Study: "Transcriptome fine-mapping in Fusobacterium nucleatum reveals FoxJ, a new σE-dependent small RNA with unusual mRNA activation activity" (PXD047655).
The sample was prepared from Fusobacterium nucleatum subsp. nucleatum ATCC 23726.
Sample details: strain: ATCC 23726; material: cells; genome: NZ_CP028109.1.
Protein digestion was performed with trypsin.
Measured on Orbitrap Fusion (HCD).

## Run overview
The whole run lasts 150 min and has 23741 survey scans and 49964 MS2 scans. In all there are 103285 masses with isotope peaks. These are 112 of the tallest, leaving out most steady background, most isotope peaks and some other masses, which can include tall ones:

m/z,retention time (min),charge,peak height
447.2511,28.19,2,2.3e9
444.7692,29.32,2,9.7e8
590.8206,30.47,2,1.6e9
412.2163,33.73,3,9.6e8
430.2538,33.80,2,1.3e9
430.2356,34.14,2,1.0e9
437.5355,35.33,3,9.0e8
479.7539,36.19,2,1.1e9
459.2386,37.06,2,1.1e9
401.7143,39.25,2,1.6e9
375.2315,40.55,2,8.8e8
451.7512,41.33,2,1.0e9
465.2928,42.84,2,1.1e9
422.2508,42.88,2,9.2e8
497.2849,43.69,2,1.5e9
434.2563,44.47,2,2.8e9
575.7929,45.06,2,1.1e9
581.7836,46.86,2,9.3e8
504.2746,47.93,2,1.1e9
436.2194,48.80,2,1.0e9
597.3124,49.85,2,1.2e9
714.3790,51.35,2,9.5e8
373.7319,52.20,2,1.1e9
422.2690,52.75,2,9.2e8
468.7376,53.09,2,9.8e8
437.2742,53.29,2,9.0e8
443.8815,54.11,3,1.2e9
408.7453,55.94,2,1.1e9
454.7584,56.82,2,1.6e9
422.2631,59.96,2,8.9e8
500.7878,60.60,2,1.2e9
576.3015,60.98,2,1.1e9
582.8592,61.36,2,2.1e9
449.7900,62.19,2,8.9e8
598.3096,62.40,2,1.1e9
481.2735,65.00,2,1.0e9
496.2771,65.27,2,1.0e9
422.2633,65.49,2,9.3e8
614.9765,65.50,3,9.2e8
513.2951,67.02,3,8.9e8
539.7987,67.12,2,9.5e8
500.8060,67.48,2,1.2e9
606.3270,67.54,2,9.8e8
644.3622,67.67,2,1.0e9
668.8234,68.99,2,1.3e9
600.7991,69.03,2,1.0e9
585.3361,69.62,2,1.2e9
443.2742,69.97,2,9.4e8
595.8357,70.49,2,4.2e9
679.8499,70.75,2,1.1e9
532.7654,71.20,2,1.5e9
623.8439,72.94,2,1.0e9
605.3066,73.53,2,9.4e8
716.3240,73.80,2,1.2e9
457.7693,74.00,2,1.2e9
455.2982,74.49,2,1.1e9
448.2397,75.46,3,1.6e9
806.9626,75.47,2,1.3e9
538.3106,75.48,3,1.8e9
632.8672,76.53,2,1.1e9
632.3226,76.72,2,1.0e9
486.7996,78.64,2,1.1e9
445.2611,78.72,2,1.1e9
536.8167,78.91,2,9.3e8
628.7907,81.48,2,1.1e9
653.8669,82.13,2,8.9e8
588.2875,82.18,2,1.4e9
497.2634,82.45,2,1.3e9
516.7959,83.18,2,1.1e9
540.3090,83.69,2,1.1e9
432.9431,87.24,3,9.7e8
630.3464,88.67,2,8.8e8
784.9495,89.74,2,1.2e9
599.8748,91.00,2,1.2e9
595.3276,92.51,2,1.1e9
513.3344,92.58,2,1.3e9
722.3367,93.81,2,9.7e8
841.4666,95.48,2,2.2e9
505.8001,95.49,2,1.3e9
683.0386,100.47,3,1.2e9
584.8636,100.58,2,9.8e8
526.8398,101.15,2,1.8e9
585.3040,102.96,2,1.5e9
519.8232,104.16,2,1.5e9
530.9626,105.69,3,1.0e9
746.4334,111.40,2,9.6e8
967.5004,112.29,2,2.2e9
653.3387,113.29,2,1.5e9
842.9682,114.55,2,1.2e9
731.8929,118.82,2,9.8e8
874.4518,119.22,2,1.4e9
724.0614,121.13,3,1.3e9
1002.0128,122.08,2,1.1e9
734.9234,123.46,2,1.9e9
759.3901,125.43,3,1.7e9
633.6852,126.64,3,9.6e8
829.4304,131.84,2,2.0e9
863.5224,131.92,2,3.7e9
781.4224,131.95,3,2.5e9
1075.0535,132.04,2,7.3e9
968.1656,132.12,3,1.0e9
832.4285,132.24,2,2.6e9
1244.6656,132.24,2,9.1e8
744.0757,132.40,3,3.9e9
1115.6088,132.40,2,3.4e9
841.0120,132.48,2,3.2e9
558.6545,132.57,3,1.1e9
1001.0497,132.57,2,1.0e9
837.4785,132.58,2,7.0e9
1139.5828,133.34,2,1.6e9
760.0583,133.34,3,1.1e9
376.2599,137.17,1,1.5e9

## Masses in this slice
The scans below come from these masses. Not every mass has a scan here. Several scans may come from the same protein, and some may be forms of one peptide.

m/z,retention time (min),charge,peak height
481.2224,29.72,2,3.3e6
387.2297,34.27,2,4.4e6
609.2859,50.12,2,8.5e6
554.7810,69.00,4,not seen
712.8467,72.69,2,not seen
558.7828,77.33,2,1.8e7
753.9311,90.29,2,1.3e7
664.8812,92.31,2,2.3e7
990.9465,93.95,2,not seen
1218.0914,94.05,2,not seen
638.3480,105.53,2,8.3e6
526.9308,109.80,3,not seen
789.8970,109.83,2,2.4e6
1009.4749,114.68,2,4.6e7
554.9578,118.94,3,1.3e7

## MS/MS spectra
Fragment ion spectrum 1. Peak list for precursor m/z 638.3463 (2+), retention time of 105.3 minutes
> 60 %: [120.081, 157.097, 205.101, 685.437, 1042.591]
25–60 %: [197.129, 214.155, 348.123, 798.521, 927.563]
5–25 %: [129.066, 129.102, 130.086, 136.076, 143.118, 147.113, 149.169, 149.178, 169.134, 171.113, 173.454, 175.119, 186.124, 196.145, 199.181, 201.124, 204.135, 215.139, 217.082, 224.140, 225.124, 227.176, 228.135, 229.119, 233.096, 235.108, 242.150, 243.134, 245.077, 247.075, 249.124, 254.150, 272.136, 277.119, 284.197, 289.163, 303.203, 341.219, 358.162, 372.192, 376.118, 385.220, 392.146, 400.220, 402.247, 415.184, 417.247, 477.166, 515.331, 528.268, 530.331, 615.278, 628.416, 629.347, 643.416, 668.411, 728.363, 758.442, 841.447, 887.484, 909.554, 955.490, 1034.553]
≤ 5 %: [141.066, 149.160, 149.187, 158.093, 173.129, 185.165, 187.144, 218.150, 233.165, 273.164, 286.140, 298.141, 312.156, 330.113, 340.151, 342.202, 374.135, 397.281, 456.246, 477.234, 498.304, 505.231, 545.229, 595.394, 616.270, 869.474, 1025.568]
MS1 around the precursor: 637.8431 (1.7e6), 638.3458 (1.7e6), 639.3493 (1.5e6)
Assignments: 147.113 y(1), 204.135 y(2), 303.203 y(3), 417.247 y(4), 530.331 y(5), 643.416 y(6), 758.442 y(7), 887.484 y(8), 1034.553 y(9), 242.150 b(2), 129.102 y(1)-H2O, 130.086 y(1)-NH3, 186.124 y(2)-H2O, 400.220 y(4)-NH3, 869.474 y(8)-H2O, 224.140 b(2)-H2O, 225.124 b(2)-NH3, 372.192 b(3)-NH3, 615.278 b(5)-H2O, 728.363 b(6)-H2O, 841.447 b(7)-H2O, 955.490 b(8)-H2O, 214.155 a(2), 629.347 p-H2O++, 340.151 internal-EDI-H2O, 341.219 internal-ILN, 342.202 internal-DIL, 358.162 internal-EDI, 374.135 internal-FED-H2O, 392.146 internal-FED, 456.246 internal-DILN, 505.231 internal-LFED, 120.081 Imm-F
Sequence: QLFEDILNVGK (0.90)
Another precursor seems to contribute: TMDELGLLLNR/2 at m/z 637.84, with 175.119 y(1), 233.096 b(2), 289.163 y(2), 348.123 b(3), 402.247 y(3), 477.166 b(4), 515.331 y(4), 628.416 y(5), 685.437 y(6), 798.521 y(7), 927.563 y(8), 1042.591 y(9)

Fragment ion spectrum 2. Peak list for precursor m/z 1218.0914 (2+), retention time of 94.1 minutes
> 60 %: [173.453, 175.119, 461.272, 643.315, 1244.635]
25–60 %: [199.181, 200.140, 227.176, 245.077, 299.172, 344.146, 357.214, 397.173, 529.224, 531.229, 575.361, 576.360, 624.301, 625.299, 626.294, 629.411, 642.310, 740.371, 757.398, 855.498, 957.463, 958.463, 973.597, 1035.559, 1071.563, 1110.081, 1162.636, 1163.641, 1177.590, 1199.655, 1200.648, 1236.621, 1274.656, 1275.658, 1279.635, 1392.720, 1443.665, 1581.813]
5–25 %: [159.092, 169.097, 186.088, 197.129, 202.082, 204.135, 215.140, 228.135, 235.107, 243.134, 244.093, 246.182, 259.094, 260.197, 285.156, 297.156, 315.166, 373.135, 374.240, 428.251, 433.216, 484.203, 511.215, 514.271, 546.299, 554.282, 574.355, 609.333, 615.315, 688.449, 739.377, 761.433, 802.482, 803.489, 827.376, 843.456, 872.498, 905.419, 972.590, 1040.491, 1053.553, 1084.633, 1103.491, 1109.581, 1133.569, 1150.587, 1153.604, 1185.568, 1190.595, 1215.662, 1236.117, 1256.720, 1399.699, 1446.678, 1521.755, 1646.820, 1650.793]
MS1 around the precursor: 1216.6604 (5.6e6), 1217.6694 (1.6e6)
Assignments: 246.182 y(2), 629.411 y(5), 872.498 y(7), 1035.559 y(8), 1150.587 y(9), 1279.635 y(10), 1392.720 y(11), 1521.755 y(12), 1650.793 y(13), 1040.491 y(16)++, 227.176 b(2), 1133.569 y(9)-NH3, 199.181 a(2), 159.092 Imm-W
Sequence: ILEENWEELEDYQDRNIVK (0.90)

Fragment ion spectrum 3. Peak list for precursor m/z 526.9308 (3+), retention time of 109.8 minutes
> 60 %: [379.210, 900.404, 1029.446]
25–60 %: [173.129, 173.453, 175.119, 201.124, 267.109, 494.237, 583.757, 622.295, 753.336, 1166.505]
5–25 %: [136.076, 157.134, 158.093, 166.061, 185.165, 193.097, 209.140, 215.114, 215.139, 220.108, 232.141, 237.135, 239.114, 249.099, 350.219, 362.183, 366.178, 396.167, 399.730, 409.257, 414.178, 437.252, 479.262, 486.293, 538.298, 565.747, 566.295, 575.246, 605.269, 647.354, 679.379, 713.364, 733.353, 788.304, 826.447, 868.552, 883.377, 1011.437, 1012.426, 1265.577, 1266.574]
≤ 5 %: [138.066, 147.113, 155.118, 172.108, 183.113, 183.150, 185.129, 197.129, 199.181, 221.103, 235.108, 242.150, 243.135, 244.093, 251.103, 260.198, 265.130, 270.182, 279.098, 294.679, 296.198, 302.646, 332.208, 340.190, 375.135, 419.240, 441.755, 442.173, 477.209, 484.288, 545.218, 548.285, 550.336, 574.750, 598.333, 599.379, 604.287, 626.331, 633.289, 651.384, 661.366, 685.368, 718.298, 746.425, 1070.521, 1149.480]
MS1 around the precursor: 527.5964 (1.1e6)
Assignments: 175.119 y(1), 232.141 y(2), 379.210 y(3), 494.237 y(4), 622.295 y(5), 753.336 y(6), 900.404 y(7), 1029.446 y(8), 1166.505 y(9), 583.757 y(9)++, 1265.577 y(10), 633.289 y(10)++, 733.353 y(12)++, 201.124 b(2), 550.336 b(5), 679.379 b(6), 340.190 b(6)++, 826.447 b(7), 158.093 y(1)-NH3, 215.114 y(2)-NH3, 362.183 y(3)-NH3, 477.209 y(4)-NH3, 604.287 y(5)-H2O, 605.269 y(5)-NH3, 302.646 y(5)-H2O++, 883.377 y(7)-NH3, 1011.437 y(8)-H2O, 1012.426 y(8)-NH3, 1149.480 y(9)-NH3, 574.750 y(9)-H2O++, 575.246 y(9)-NH3++, 183.113 b(2)-H2O, 296.198 b(3)-H2O, 661.366 b(6)-H2O, 173.129 a(2), 651.384 a(6), 209.140 internal-VH-CO, 237.135 internal-VH, 239.114 internal-HE-CO, 244.093 internal-QD, 249.099 internal-HE-H2O, 267.109 internal-HE, 350.219 internal-LVH, 366.178 internal-VHE, 375.135 internal-MQD, 396.167 internal-HEF-H2O, 414.178 internal-HEF, 437.252 internal-SLVH, 479.262 internal-LVHE, 545.218 internal-HEFM, 1266.574 y(10) iso1
Sequence: LSLVHEFMQDFGR (0.99)

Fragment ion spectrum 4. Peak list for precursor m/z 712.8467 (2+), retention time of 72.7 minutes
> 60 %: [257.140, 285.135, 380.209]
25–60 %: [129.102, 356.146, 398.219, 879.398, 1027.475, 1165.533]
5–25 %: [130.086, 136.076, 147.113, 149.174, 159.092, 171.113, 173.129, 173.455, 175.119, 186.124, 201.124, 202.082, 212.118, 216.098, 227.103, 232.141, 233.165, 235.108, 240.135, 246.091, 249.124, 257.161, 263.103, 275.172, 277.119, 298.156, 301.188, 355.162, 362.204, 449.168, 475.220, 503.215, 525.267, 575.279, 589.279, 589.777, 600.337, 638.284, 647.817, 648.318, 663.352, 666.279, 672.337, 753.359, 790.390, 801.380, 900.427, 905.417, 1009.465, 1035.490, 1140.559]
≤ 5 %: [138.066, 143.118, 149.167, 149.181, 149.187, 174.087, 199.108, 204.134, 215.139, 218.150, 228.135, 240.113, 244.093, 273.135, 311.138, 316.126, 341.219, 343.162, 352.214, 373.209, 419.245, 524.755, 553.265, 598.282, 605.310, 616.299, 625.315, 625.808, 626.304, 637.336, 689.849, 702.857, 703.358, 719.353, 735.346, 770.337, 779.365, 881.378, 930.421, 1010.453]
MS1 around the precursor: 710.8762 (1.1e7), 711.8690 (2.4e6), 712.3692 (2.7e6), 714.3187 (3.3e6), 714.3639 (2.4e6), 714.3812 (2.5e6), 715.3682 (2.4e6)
Assignments: 147.113 y(1), 275.172 y(2), 362.204 y(3), 525.267 y(4), 672.337 y(5), 801.380 y(6), 930.421 y(7), 1027.475 y(8), 1140.559 y(9), 285.135 b(2), 398.219 b(3), 753.359 b(6), 900.427 b(7), 129.102 y(1)-H2O, 130.086 y(1)-NH3, 257.161 y(2)-H2O, 1009.465 y(8)-H2O, 1010.453 y(8)-NH3, 380.209 b(3)-H2O, 735.346 b(6)-H2O, 257.140 a(2), 199.108 internal-PE-CO, 216.098 internal-SQ, 227.103 internal-PE, 249.124 internal-EF-CO, 277.119 internal-EF, 311.138 internal-FY, 356.146 internal-PEE, 503.215 internal-PEEF, 666.279 internal-PEEFY, 136.076 Imm-Y
Sequence: HFIPEEFYSQK (0.99)
Another precursor seems to contribute: NSNVENWKPYDANGEMIR/3 at m/z 713.00, with 175.119 y(1), 202.082 b(2), 316.126 b(3), 419.245 y(3), 605.310 y(5), 719.353 y(6), 790.390 y(7), 905.417 y(8), 1165.533 y(10)

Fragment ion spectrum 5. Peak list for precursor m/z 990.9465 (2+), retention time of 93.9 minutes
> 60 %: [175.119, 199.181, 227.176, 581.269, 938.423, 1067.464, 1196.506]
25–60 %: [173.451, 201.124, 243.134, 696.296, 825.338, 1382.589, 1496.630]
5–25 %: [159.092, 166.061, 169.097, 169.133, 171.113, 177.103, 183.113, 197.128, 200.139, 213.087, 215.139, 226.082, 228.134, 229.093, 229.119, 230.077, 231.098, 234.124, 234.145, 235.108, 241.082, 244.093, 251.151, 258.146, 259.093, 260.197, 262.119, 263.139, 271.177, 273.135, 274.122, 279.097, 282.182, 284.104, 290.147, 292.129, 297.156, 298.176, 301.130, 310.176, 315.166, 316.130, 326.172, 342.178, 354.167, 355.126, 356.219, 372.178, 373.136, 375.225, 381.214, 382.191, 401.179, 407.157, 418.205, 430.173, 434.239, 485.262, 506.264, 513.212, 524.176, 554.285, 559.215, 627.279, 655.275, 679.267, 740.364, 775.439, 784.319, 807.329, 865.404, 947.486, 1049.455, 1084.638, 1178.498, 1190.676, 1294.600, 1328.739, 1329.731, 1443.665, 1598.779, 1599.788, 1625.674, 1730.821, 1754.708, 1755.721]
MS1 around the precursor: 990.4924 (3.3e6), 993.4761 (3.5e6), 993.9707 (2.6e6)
Compared with scan 2, the neutral mass is about 454.29 Da lighter. The peaks in common include that scan's b(2). Shifted by that mass: scan 2's y(5) to 175.119 (y(1) here), y(7) to 418.205 (y(3) here), y(8) to 581.269 (y(4) here), y(9) to 696.296 (y(5) here), y(10) to 825.338 (y(6) here).
Assignments: 175.119 y(1), 290.147 y(2), 418.205 y(3), 581.269 y(4), 696.296 y(5), 825.338 y(6), 938.423 y(7), 1067.464 y(8), 1196.506 y(9), 1382.589 y(10), 1496.630 y(11), 1625.674 y(12), 1754.708 y(13), 227.176 b(2), 356.219 b(3), 485.262 b(4), 401.179 y(3)-NH3, 679.267 y(5)-NH3, 807.329 y(6)-H2O, 1049.455 y(8)-H2O, 1178.498 y(9)-H2O, 199.181 a(2), 215.139 internal-LE-CO, 226.082 internal-EN-H2O, 231.098 internal-EE-CO, 241.082 internal-EE-H2O, 243.134 internal-LE, 244.093 internal-EN, 259.093 internal-EE, 273.135 internal-NW-CO, 279.097 internal-DY, 292.129 internal-YQ, 301.130 internal-NW, 316.130 internal-WE, 354.167 internal-LEE-H2O, 355.126 internal-EEN-H2O, 372.178 internal-LEE, 373.136 internal-EEN, 407.157 internal-DYQ, 430.173 internal-ENW, 559.215 internal-EENW, 159.092 Imm-W, 1755.721 y(13) iso1
Sequence: ILEENWEELEDYQDR (0.99)

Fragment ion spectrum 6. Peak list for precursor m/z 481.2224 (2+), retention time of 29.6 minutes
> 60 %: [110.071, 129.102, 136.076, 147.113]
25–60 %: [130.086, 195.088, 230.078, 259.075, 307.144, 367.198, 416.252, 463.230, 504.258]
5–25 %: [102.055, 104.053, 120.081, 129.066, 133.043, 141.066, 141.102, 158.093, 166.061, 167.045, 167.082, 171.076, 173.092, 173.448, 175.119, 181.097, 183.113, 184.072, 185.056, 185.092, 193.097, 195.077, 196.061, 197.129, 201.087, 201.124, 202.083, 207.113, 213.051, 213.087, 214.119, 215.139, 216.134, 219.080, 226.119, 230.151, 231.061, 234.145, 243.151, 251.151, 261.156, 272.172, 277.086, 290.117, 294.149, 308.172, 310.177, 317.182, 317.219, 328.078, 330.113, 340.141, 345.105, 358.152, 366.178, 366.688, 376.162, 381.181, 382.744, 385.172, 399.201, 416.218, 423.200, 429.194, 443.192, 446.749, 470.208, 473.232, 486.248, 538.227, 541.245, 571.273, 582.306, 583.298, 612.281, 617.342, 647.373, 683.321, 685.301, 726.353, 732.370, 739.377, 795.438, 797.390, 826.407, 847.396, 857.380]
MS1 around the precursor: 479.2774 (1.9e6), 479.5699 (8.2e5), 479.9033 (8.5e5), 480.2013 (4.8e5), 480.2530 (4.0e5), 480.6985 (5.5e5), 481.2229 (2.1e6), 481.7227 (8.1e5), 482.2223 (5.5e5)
Assignments: 147.113 y(1), 310.177 y(2), 367.198 y(3), 504.258 y(4), 617.342 y(5), 732.370 y(6), 366.688 y(6)++, 847.396 y(7), 230.078 b(2), 345.105 b(3), 129.102 y(1)-H2O, 130.086 y(1)-NH3, 486.248 y(4)-H2O, 213.051 b(2)-NH3, 328.078 b(3)-NH3, 202.083 a(2), 308.172 internal-IHG, 358.152 internal-HGY, 366.178 internal-DIH, 423.200 internal-DIHG, 110.071 Imm-H, 136.076 Imm-Y
Sequence: NDDIHGYK (0.99)

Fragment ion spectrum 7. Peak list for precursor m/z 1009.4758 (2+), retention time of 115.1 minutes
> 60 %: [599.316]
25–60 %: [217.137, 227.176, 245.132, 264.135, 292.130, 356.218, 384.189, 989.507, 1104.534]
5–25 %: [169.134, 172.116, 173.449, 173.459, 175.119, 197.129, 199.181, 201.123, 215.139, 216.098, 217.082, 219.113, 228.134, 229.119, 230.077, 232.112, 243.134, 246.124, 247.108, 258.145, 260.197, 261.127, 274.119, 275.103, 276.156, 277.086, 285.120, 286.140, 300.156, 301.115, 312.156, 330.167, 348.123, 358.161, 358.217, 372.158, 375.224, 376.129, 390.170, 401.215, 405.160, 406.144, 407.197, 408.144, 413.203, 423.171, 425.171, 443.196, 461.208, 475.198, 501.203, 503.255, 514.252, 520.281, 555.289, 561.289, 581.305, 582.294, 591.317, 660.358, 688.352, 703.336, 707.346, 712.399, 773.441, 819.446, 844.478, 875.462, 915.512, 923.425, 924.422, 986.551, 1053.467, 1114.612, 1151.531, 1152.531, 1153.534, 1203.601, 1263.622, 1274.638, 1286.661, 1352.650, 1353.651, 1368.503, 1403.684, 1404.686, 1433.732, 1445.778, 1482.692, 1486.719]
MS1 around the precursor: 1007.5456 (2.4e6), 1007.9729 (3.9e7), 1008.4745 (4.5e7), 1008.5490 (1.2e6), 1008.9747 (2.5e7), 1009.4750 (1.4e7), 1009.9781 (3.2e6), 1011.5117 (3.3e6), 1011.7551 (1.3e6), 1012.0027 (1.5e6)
Assignments: -
Sequence: not identified
A peptide near this m/z would explain some peaks: ILELM[Oxidation]EAVDNYIPTPER/2 at m/z 1010.02, with 175.119 y(1), 227.176 b(2), 356.218 b(3), 401.215 y(3), 599.316 y(5), 712.399 y(6), 875.462 y(7), 989.507 y(8), 1104.534 y(9), 1203.601 y(10), 1274.638 y(11), 1403.684 y(12)

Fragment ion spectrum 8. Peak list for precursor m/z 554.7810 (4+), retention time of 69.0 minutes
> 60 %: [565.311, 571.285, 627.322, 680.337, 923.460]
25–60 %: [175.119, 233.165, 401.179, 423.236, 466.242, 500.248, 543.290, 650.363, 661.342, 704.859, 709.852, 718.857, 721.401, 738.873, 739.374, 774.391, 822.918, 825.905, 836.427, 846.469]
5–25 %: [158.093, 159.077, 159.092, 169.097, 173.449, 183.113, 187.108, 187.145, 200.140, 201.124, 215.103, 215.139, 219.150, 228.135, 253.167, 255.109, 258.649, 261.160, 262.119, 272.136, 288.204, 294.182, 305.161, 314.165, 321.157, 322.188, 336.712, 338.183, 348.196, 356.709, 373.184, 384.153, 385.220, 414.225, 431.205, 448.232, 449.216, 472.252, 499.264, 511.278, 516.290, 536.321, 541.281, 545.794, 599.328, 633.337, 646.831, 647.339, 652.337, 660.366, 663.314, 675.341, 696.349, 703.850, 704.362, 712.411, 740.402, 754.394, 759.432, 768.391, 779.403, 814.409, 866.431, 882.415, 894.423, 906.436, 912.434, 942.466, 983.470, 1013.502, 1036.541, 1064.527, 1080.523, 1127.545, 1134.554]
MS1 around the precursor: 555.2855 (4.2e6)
Assignments: -
Sequence: unknown
A peptide near this m/z would explain some peaks: IRDNQLSDANITFR/3 at m/z 554.96, with 175.119 y(1), 322.188 y(2), 385.220 b(3), 423.236 y(3), 499.264 b(4), 536.321 y(4), 627.322 b(5), 650.363 y(5), 721.401 y(6), 740.402 b(6), 836.427 y(7), 923.460 y(8), 942.466 b(8), 1013.502 b(9), 1036.541 y(9), 1127.545 b(10)

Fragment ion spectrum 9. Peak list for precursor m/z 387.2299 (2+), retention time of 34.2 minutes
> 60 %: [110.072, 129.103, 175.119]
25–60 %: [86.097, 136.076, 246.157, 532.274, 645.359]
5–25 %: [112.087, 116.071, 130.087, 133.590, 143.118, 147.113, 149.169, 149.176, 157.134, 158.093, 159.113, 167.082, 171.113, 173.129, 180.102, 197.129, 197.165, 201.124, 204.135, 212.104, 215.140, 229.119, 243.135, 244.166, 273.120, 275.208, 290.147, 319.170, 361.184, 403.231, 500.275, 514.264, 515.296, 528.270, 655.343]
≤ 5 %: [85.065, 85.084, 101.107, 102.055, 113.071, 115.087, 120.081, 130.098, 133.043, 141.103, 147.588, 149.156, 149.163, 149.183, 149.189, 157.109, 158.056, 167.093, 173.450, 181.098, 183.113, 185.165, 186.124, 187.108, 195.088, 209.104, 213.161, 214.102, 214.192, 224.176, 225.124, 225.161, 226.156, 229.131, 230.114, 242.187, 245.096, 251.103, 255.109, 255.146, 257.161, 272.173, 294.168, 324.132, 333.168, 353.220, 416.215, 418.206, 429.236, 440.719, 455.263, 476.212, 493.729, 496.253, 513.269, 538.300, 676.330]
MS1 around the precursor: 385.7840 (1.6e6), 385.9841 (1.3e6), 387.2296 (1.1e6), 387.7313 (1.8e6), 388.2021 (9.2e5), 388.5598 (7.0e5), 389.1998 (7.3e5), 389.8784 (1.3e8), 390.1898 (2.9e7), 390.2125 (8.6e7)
Assignments: -
Sequence: no confident match

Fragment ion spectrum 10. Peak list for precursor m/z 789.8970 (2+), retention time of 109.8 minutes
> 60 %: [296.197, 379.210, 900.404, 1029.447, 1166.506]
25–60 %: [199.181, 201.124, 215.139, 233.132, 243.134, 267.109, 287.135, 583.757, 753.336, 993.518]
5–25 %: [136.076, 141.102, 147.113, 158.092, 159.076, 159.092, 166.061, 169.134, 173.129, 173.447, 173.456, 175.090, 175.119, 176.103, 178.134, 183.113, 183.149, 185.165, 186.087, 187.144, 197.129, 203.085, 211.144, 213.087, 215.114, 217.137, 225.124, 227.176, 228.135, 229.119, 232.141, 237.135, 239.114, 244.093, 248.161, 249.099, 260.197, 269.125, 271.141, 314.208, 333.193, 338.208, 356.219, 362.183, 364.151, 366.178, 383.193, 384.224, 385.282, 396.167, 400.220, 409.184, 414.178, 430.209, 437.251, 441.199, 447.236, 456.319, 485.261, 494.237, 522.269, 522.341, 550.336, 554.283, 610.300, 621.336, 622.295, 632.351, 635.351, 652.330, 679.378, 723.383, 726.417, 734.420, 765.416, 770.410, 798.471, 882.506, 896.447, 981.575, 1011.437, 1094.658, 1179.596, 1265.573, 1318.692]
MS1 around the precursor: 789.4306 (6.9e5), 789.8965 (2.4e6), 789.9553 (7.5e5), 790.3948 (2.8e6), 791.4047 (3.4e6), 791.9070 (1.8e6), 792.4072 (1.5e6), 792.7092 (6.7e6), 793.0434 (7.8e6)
Same neutral mass as scan 3, at another charge and at about the same time. Recurring here: scan 3's y(4), y(5), y(6), y(7), y(8), y(9), y(9)++ and y(10).
Assignments: 175.119 y(1), 232.141 y(2), 379.210 y(3), 494.237 y(4), 622.295 y(5), 753.336 y(6), 900.404 y(7), 1029.447 y(8), 1166.506 y(9), 583.757 y(9)++, 1265.573 y(10), 201.124 b(2), 314.208 b(3), 550.336 b(5), 679.378 b(6), 158.092 y(1)-NH3, 215.114 y(2)-NH3, 362.183 y(3)-NH3, 1011.437 y(8)-H2O, 183.113 b(2)-H2O, 296.197 b(3)-H2O, 173.129 a(2), 522.341 a(5), 237.135 internal-VH, 239.114 internal-HE-CO, 244.093 internal-QD, 249.099 internal-HE-H2O, 267.109 internal-HE, 366.178 internal-VHE, 396.167 internal-HEF-H2O, 414.178 internal-HEF, 437.251 internal-SLVH
Sequence: LSLVHEFMQDFGR (0.90)
Another precursor seems to contribute: EILELVGVHDILTK/2 at m/z 789.96, with 147.113 y(1), 243.134 b(2), 248.161 y(2), 356.219 b(3), 485.261 b(4), 726.417 y(6), 882.506 y(8), 981.575 y(9), 1094.658 y(10)

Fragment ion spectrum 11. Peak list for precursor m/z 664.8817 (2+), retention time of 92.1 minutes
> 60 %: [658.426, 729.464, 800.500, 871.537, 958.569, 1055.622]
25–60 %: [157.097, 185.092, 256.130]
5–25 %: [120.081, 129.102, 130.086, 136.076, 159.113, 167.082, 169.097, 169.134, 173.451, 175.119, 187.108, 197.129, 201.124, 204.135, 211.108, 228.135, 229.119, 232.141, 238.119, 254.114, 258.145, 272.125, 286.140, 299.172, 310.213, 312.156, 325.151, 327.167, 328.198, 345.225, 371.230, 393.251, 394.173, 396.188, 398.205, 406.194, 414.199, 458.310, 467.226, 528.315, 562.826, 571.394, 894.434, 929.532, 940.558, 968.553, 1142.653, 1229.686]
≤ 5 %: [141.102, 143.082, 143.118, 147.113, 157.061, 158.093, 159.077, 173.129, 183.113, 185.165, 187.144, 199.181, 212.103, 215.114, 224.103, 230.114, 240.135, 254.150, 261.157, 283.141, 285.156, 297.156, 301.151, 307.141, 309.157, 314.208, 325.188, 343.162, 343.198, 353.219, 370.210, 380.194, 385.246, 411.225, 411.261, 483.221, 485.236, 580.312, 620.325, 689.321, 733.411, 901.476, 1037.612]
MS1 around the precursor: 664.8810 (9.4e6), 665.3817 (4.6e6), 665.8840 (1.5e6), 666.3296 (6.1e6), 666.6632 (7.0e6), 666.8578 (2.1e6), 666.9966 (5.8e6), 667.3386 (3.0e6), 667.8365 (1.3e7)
Assignments: 175.119 y(1), 232.141 y(2), 345.225 y(3), 458.310 y(4), 571.394 y(5), 658.426 y(6), 729.464 y(7), 800.500 y(8), 871.537 y(9), 958.569 y(10), 1055.622 y(11), 528.315 y(11)++, 1142.653 y(12), 1229.686 y(13), 187.108 b(2), 158.093 y(1)-NH3, 215.114 y(2)-NH3, 328.198 y(3)-NH3, 940.558 y(10)-H2O, 1037.612 y(11)-H2O, 562.826 y(12)-H2O++, 169.097 b(2)-H2O, 256.130 b(3)-H2O, 159.113 a(2), 143.082 internal-AA, 157.097 internal-SP-CO, 159.077 internal-SA, 167.082 internal-SP-H2O, 173.129 internal-SL-CO, 183.113 internal-SL-H2O, 185.092 internal-SP, 201.124 internal-SL, 212.103 internal-SAA-H2O, 230.114 internal-SAA, 254.114 internal-SSP-H2O, 272.125 internal-SSP, 301.151 internal-SAAA, 314.208 internal-SLI, 327.167 internal-PSAA, 343.162 internal-SPSA, 343.198 internal-AASL, 385.246 internal-ASLI, 398.205 internal-PSAAA, 485.236 internal-PSAAAS
Sequence: VSSPSAAASLILGR (0.99)

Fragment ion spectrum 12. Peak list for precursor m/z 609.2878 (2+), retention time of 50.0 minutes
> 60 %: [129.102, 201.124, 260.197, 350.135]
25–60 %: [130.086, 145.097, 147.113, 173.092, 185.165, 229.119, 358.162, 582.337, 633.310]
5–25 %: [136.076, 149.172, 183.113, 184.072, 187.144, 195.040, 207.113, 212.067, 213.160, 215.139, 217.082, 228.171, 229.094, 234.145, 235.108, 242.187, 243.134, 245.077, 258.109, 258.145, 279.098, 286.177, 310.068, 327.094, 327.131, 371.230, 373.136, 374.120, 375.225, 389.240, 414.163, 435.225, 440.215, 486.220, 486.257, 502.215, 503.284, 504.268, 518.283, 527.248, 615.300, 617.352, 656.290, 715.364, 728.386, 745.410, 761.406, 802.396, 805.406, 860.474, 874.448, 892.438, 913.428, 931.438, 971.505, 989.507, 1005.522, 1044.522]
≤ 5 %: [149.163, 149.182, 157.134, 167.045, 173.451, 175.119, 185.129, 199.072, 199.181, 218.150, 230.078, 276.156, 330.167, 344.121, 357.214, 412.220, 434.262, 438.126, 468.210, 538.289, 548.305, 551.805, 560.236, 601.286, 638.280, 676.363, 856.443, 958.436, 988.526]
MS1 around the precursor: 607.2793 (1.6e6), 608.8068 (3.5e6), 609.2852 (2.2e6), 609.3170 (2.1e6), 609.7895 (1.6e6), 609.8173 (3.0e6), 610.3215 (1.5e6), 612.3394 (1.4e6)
Assignments: 147.113 y(1), 260.197 y(2), 375.225 y(3), 504.268 y(4), 617.352 y(5), 745.410 y(6), 874.448 y(7), 229.094 b(2), 344.121 b(3), 129.102 y(1)-H2O, 130.086 y(1)-NH3, 242.187 y(2)-H2O, 357.214 y(3)-H2O, 486.257 y(4)-H2O, 728.386 y(6)-NH3, 856.443 y(7)-H2O, 212.067 b(2)-NH3, 327.094 b(3)-NH3, 358.162 internal-LED, 373.136 internal-DEQ, 486.220 internal-DEQL
Sequence: NNDEQLEDIK (0.99)
Another precursor seems to contribute: TALESPDNIEK/2 at m/z 608.81, with 173.092 b(2), 276.156 y(2), 286.177 b(3), 389.240 y(3), 503.284 y(4), 715.364 y(6), 802.396 y(7), 931.438 y(8), 1044.522 y(9)

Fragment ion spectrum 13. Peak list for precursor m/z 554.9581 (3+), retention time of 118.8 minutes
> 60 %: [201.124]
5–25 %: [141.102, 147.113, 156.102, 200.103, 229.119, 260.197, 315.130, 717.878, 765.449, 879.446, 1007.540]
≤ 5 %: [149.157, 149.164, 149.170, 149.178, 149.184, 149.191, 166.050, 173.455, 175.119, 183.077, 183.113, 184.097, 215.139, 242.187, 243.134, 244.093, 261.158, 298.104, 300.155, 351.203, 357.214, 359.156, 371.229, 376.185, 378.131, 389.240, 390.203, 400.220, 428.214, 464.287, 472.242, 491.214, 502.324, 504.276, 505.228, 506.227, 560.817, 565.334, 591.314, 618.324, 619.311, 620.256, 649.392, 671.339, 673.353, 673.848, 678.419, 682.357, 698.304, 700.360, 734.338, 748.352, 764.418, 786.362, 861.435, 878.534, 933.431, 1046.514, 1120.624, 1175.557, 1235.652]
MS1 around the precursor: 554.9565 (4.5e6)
Assignments: 147.113 y(1), 260.197 y(2), 389.240 y(3), 502.324 y(4), 649.392 y(5), 764.418 y(6), 879.446 y(7), 1007.540 y(8), 504.276 y(8)++, 1120.624 y(9), 560.817 y(9)++, 1235.652 y(10), 618.324 y(10)++, 682.357 y(11)++, 717.878 y(12)++, 229.119 b(2), 300.155 b(3), 428.214 b(4), 242.187 y(2)-H2O, 371.229 y(3)-H2O, 861.435 y(7)-H2O, 673.353 y(11)-H2O++, 673.848 y(11)-NH3++, 201.124 a(2), 400.220 a(4), 200.103 internal-AQ, 215.139 internal-LE-CO, 243.134 internal-LE, 244.093 internal-QD, 261.158 internal-FL, 315.130 internal-AQD, 357.214 internal-DIK, 359.156 internal-KDD, 376.185 internal-DFL, 378.131 internal-DDF, 390.203 internal-FLE, 472.242 internal-DIKD, 491.214 internal-DDFL, 505.228 internal-DFLE, 506.227 internal-KDDF
Sequence: DIAQDIKDDFLELK (0.99)

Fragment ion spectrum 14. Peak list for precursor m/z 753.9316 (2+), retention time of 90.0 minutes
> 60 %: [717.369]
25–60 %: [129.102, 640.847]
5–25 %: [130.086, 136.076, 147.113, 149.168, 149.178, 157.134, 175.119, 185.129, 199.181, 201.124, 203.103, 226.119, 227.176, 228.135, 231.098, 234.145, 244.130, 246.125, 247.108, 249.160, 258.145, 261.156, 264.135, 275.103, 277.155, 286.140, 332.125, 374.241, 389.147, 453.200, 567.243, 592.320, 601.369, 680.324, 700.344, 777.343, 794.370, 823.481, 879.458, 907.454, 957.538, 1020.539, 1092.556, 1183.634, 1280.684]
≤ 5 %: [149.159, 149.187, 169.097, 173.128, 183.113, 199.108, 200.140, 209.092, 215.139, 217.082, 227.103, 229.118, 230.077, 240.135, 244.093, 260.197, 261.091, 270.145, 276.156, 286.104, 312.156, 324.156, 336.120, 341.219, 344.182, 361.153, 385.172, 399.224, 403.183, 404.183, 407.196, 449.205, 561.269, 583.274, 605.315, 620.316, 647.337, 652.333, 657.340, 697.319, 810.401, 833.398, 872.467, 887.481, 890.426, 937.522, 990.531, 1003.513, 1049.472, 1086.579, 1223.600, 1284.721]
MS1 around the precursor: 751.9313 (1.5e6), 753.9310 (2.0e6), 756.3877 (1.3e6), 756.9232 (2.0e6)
Assignments: 147.113 y(1), 261.156 y(2), 374.241 y(3), 601.369 y(5), 957.538 y(8), 1086.579 y(9), 1183.634 y(10), 592.320 y(10)++, 1280.684 y(11), 640.847 y(11)++, 227.176 b(2), 1020.539 b(9), 129.102 y(1)-H2O, 130.086 y(1)-NH3, 244.130 y(2)-NH3, 1003.513 b(9)-NH3, 199.181 a(2), 324.156 internal-PPE, 341.219 internal-LNI, 453.200 internal-PPEE, 567.243 internal-PPEEN, 583.274 internal-PEENL, 680.324 internal-PPEENL, 697.319 internal-PEENLN
Sequence: LLPPEENLNILNK (0.99)

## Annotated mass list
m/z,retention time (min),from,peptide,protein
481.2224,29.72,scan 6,NDDIHGYK,DUF4357 domain-containing protein (D5RDP3)
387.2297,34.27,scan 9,unlabelled,-
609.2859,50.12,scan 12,NNDEQLEDIK,DUF4357 domain-containing protein (D5RDP3)
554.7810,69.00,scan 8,unlabelled,-
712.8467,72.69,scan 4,HFIPEEFYSQK,Uncharacterized protein (D5RBD3)
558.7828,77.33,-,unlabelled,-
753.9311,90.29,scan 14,LLPPEENLNILNK,DUF4357 domain-containing protein (D5RDP3)
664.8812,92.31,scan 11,VSSPSAAASLILGR,DUF4357 domain-containing protein (D5RDP3)
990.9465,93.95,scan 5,ILEENWEELEDYQDR,DUF4357 domain-containing protein (D5RDP3)
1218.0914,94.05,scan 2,ILEENWEELEDYQDRNIVK,DUF4357 domain-containing protein (D5RDP3)
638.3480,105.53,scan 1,QLFEDILNVGK,DUF4357 domain-containing protein (D5RDP3)
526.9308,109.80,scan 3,LSLVHEFMQDFGR,Uncharacterized protein (D5RBD3)
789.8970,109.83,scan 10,LSLVHEFMQDFGR,Uncharacterized protein (D5RBD3)
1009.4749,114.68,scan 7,unlabelled,-
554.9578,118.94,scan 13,DIAQDIKDDFLELK,Uncharacterized protein (D5RBD3)

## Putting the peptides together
- Scans 1, 2, 5, 6, 11, 12 and 14: 7 peptides of DUF4357 domain-containing protein (HMPREF0397_1328, D5RDP3). These scans cover residues 37-47, 126-157, 290-299, 509-516 and 637-650 of its 671 residues.
- Scans 3, 4, 10 and 13: 3 peptides of Uncharacterized protein (HMPREF0397_0518, D5RBD3). These scans cover residues 77-103 and 152-162 of its 195 residues.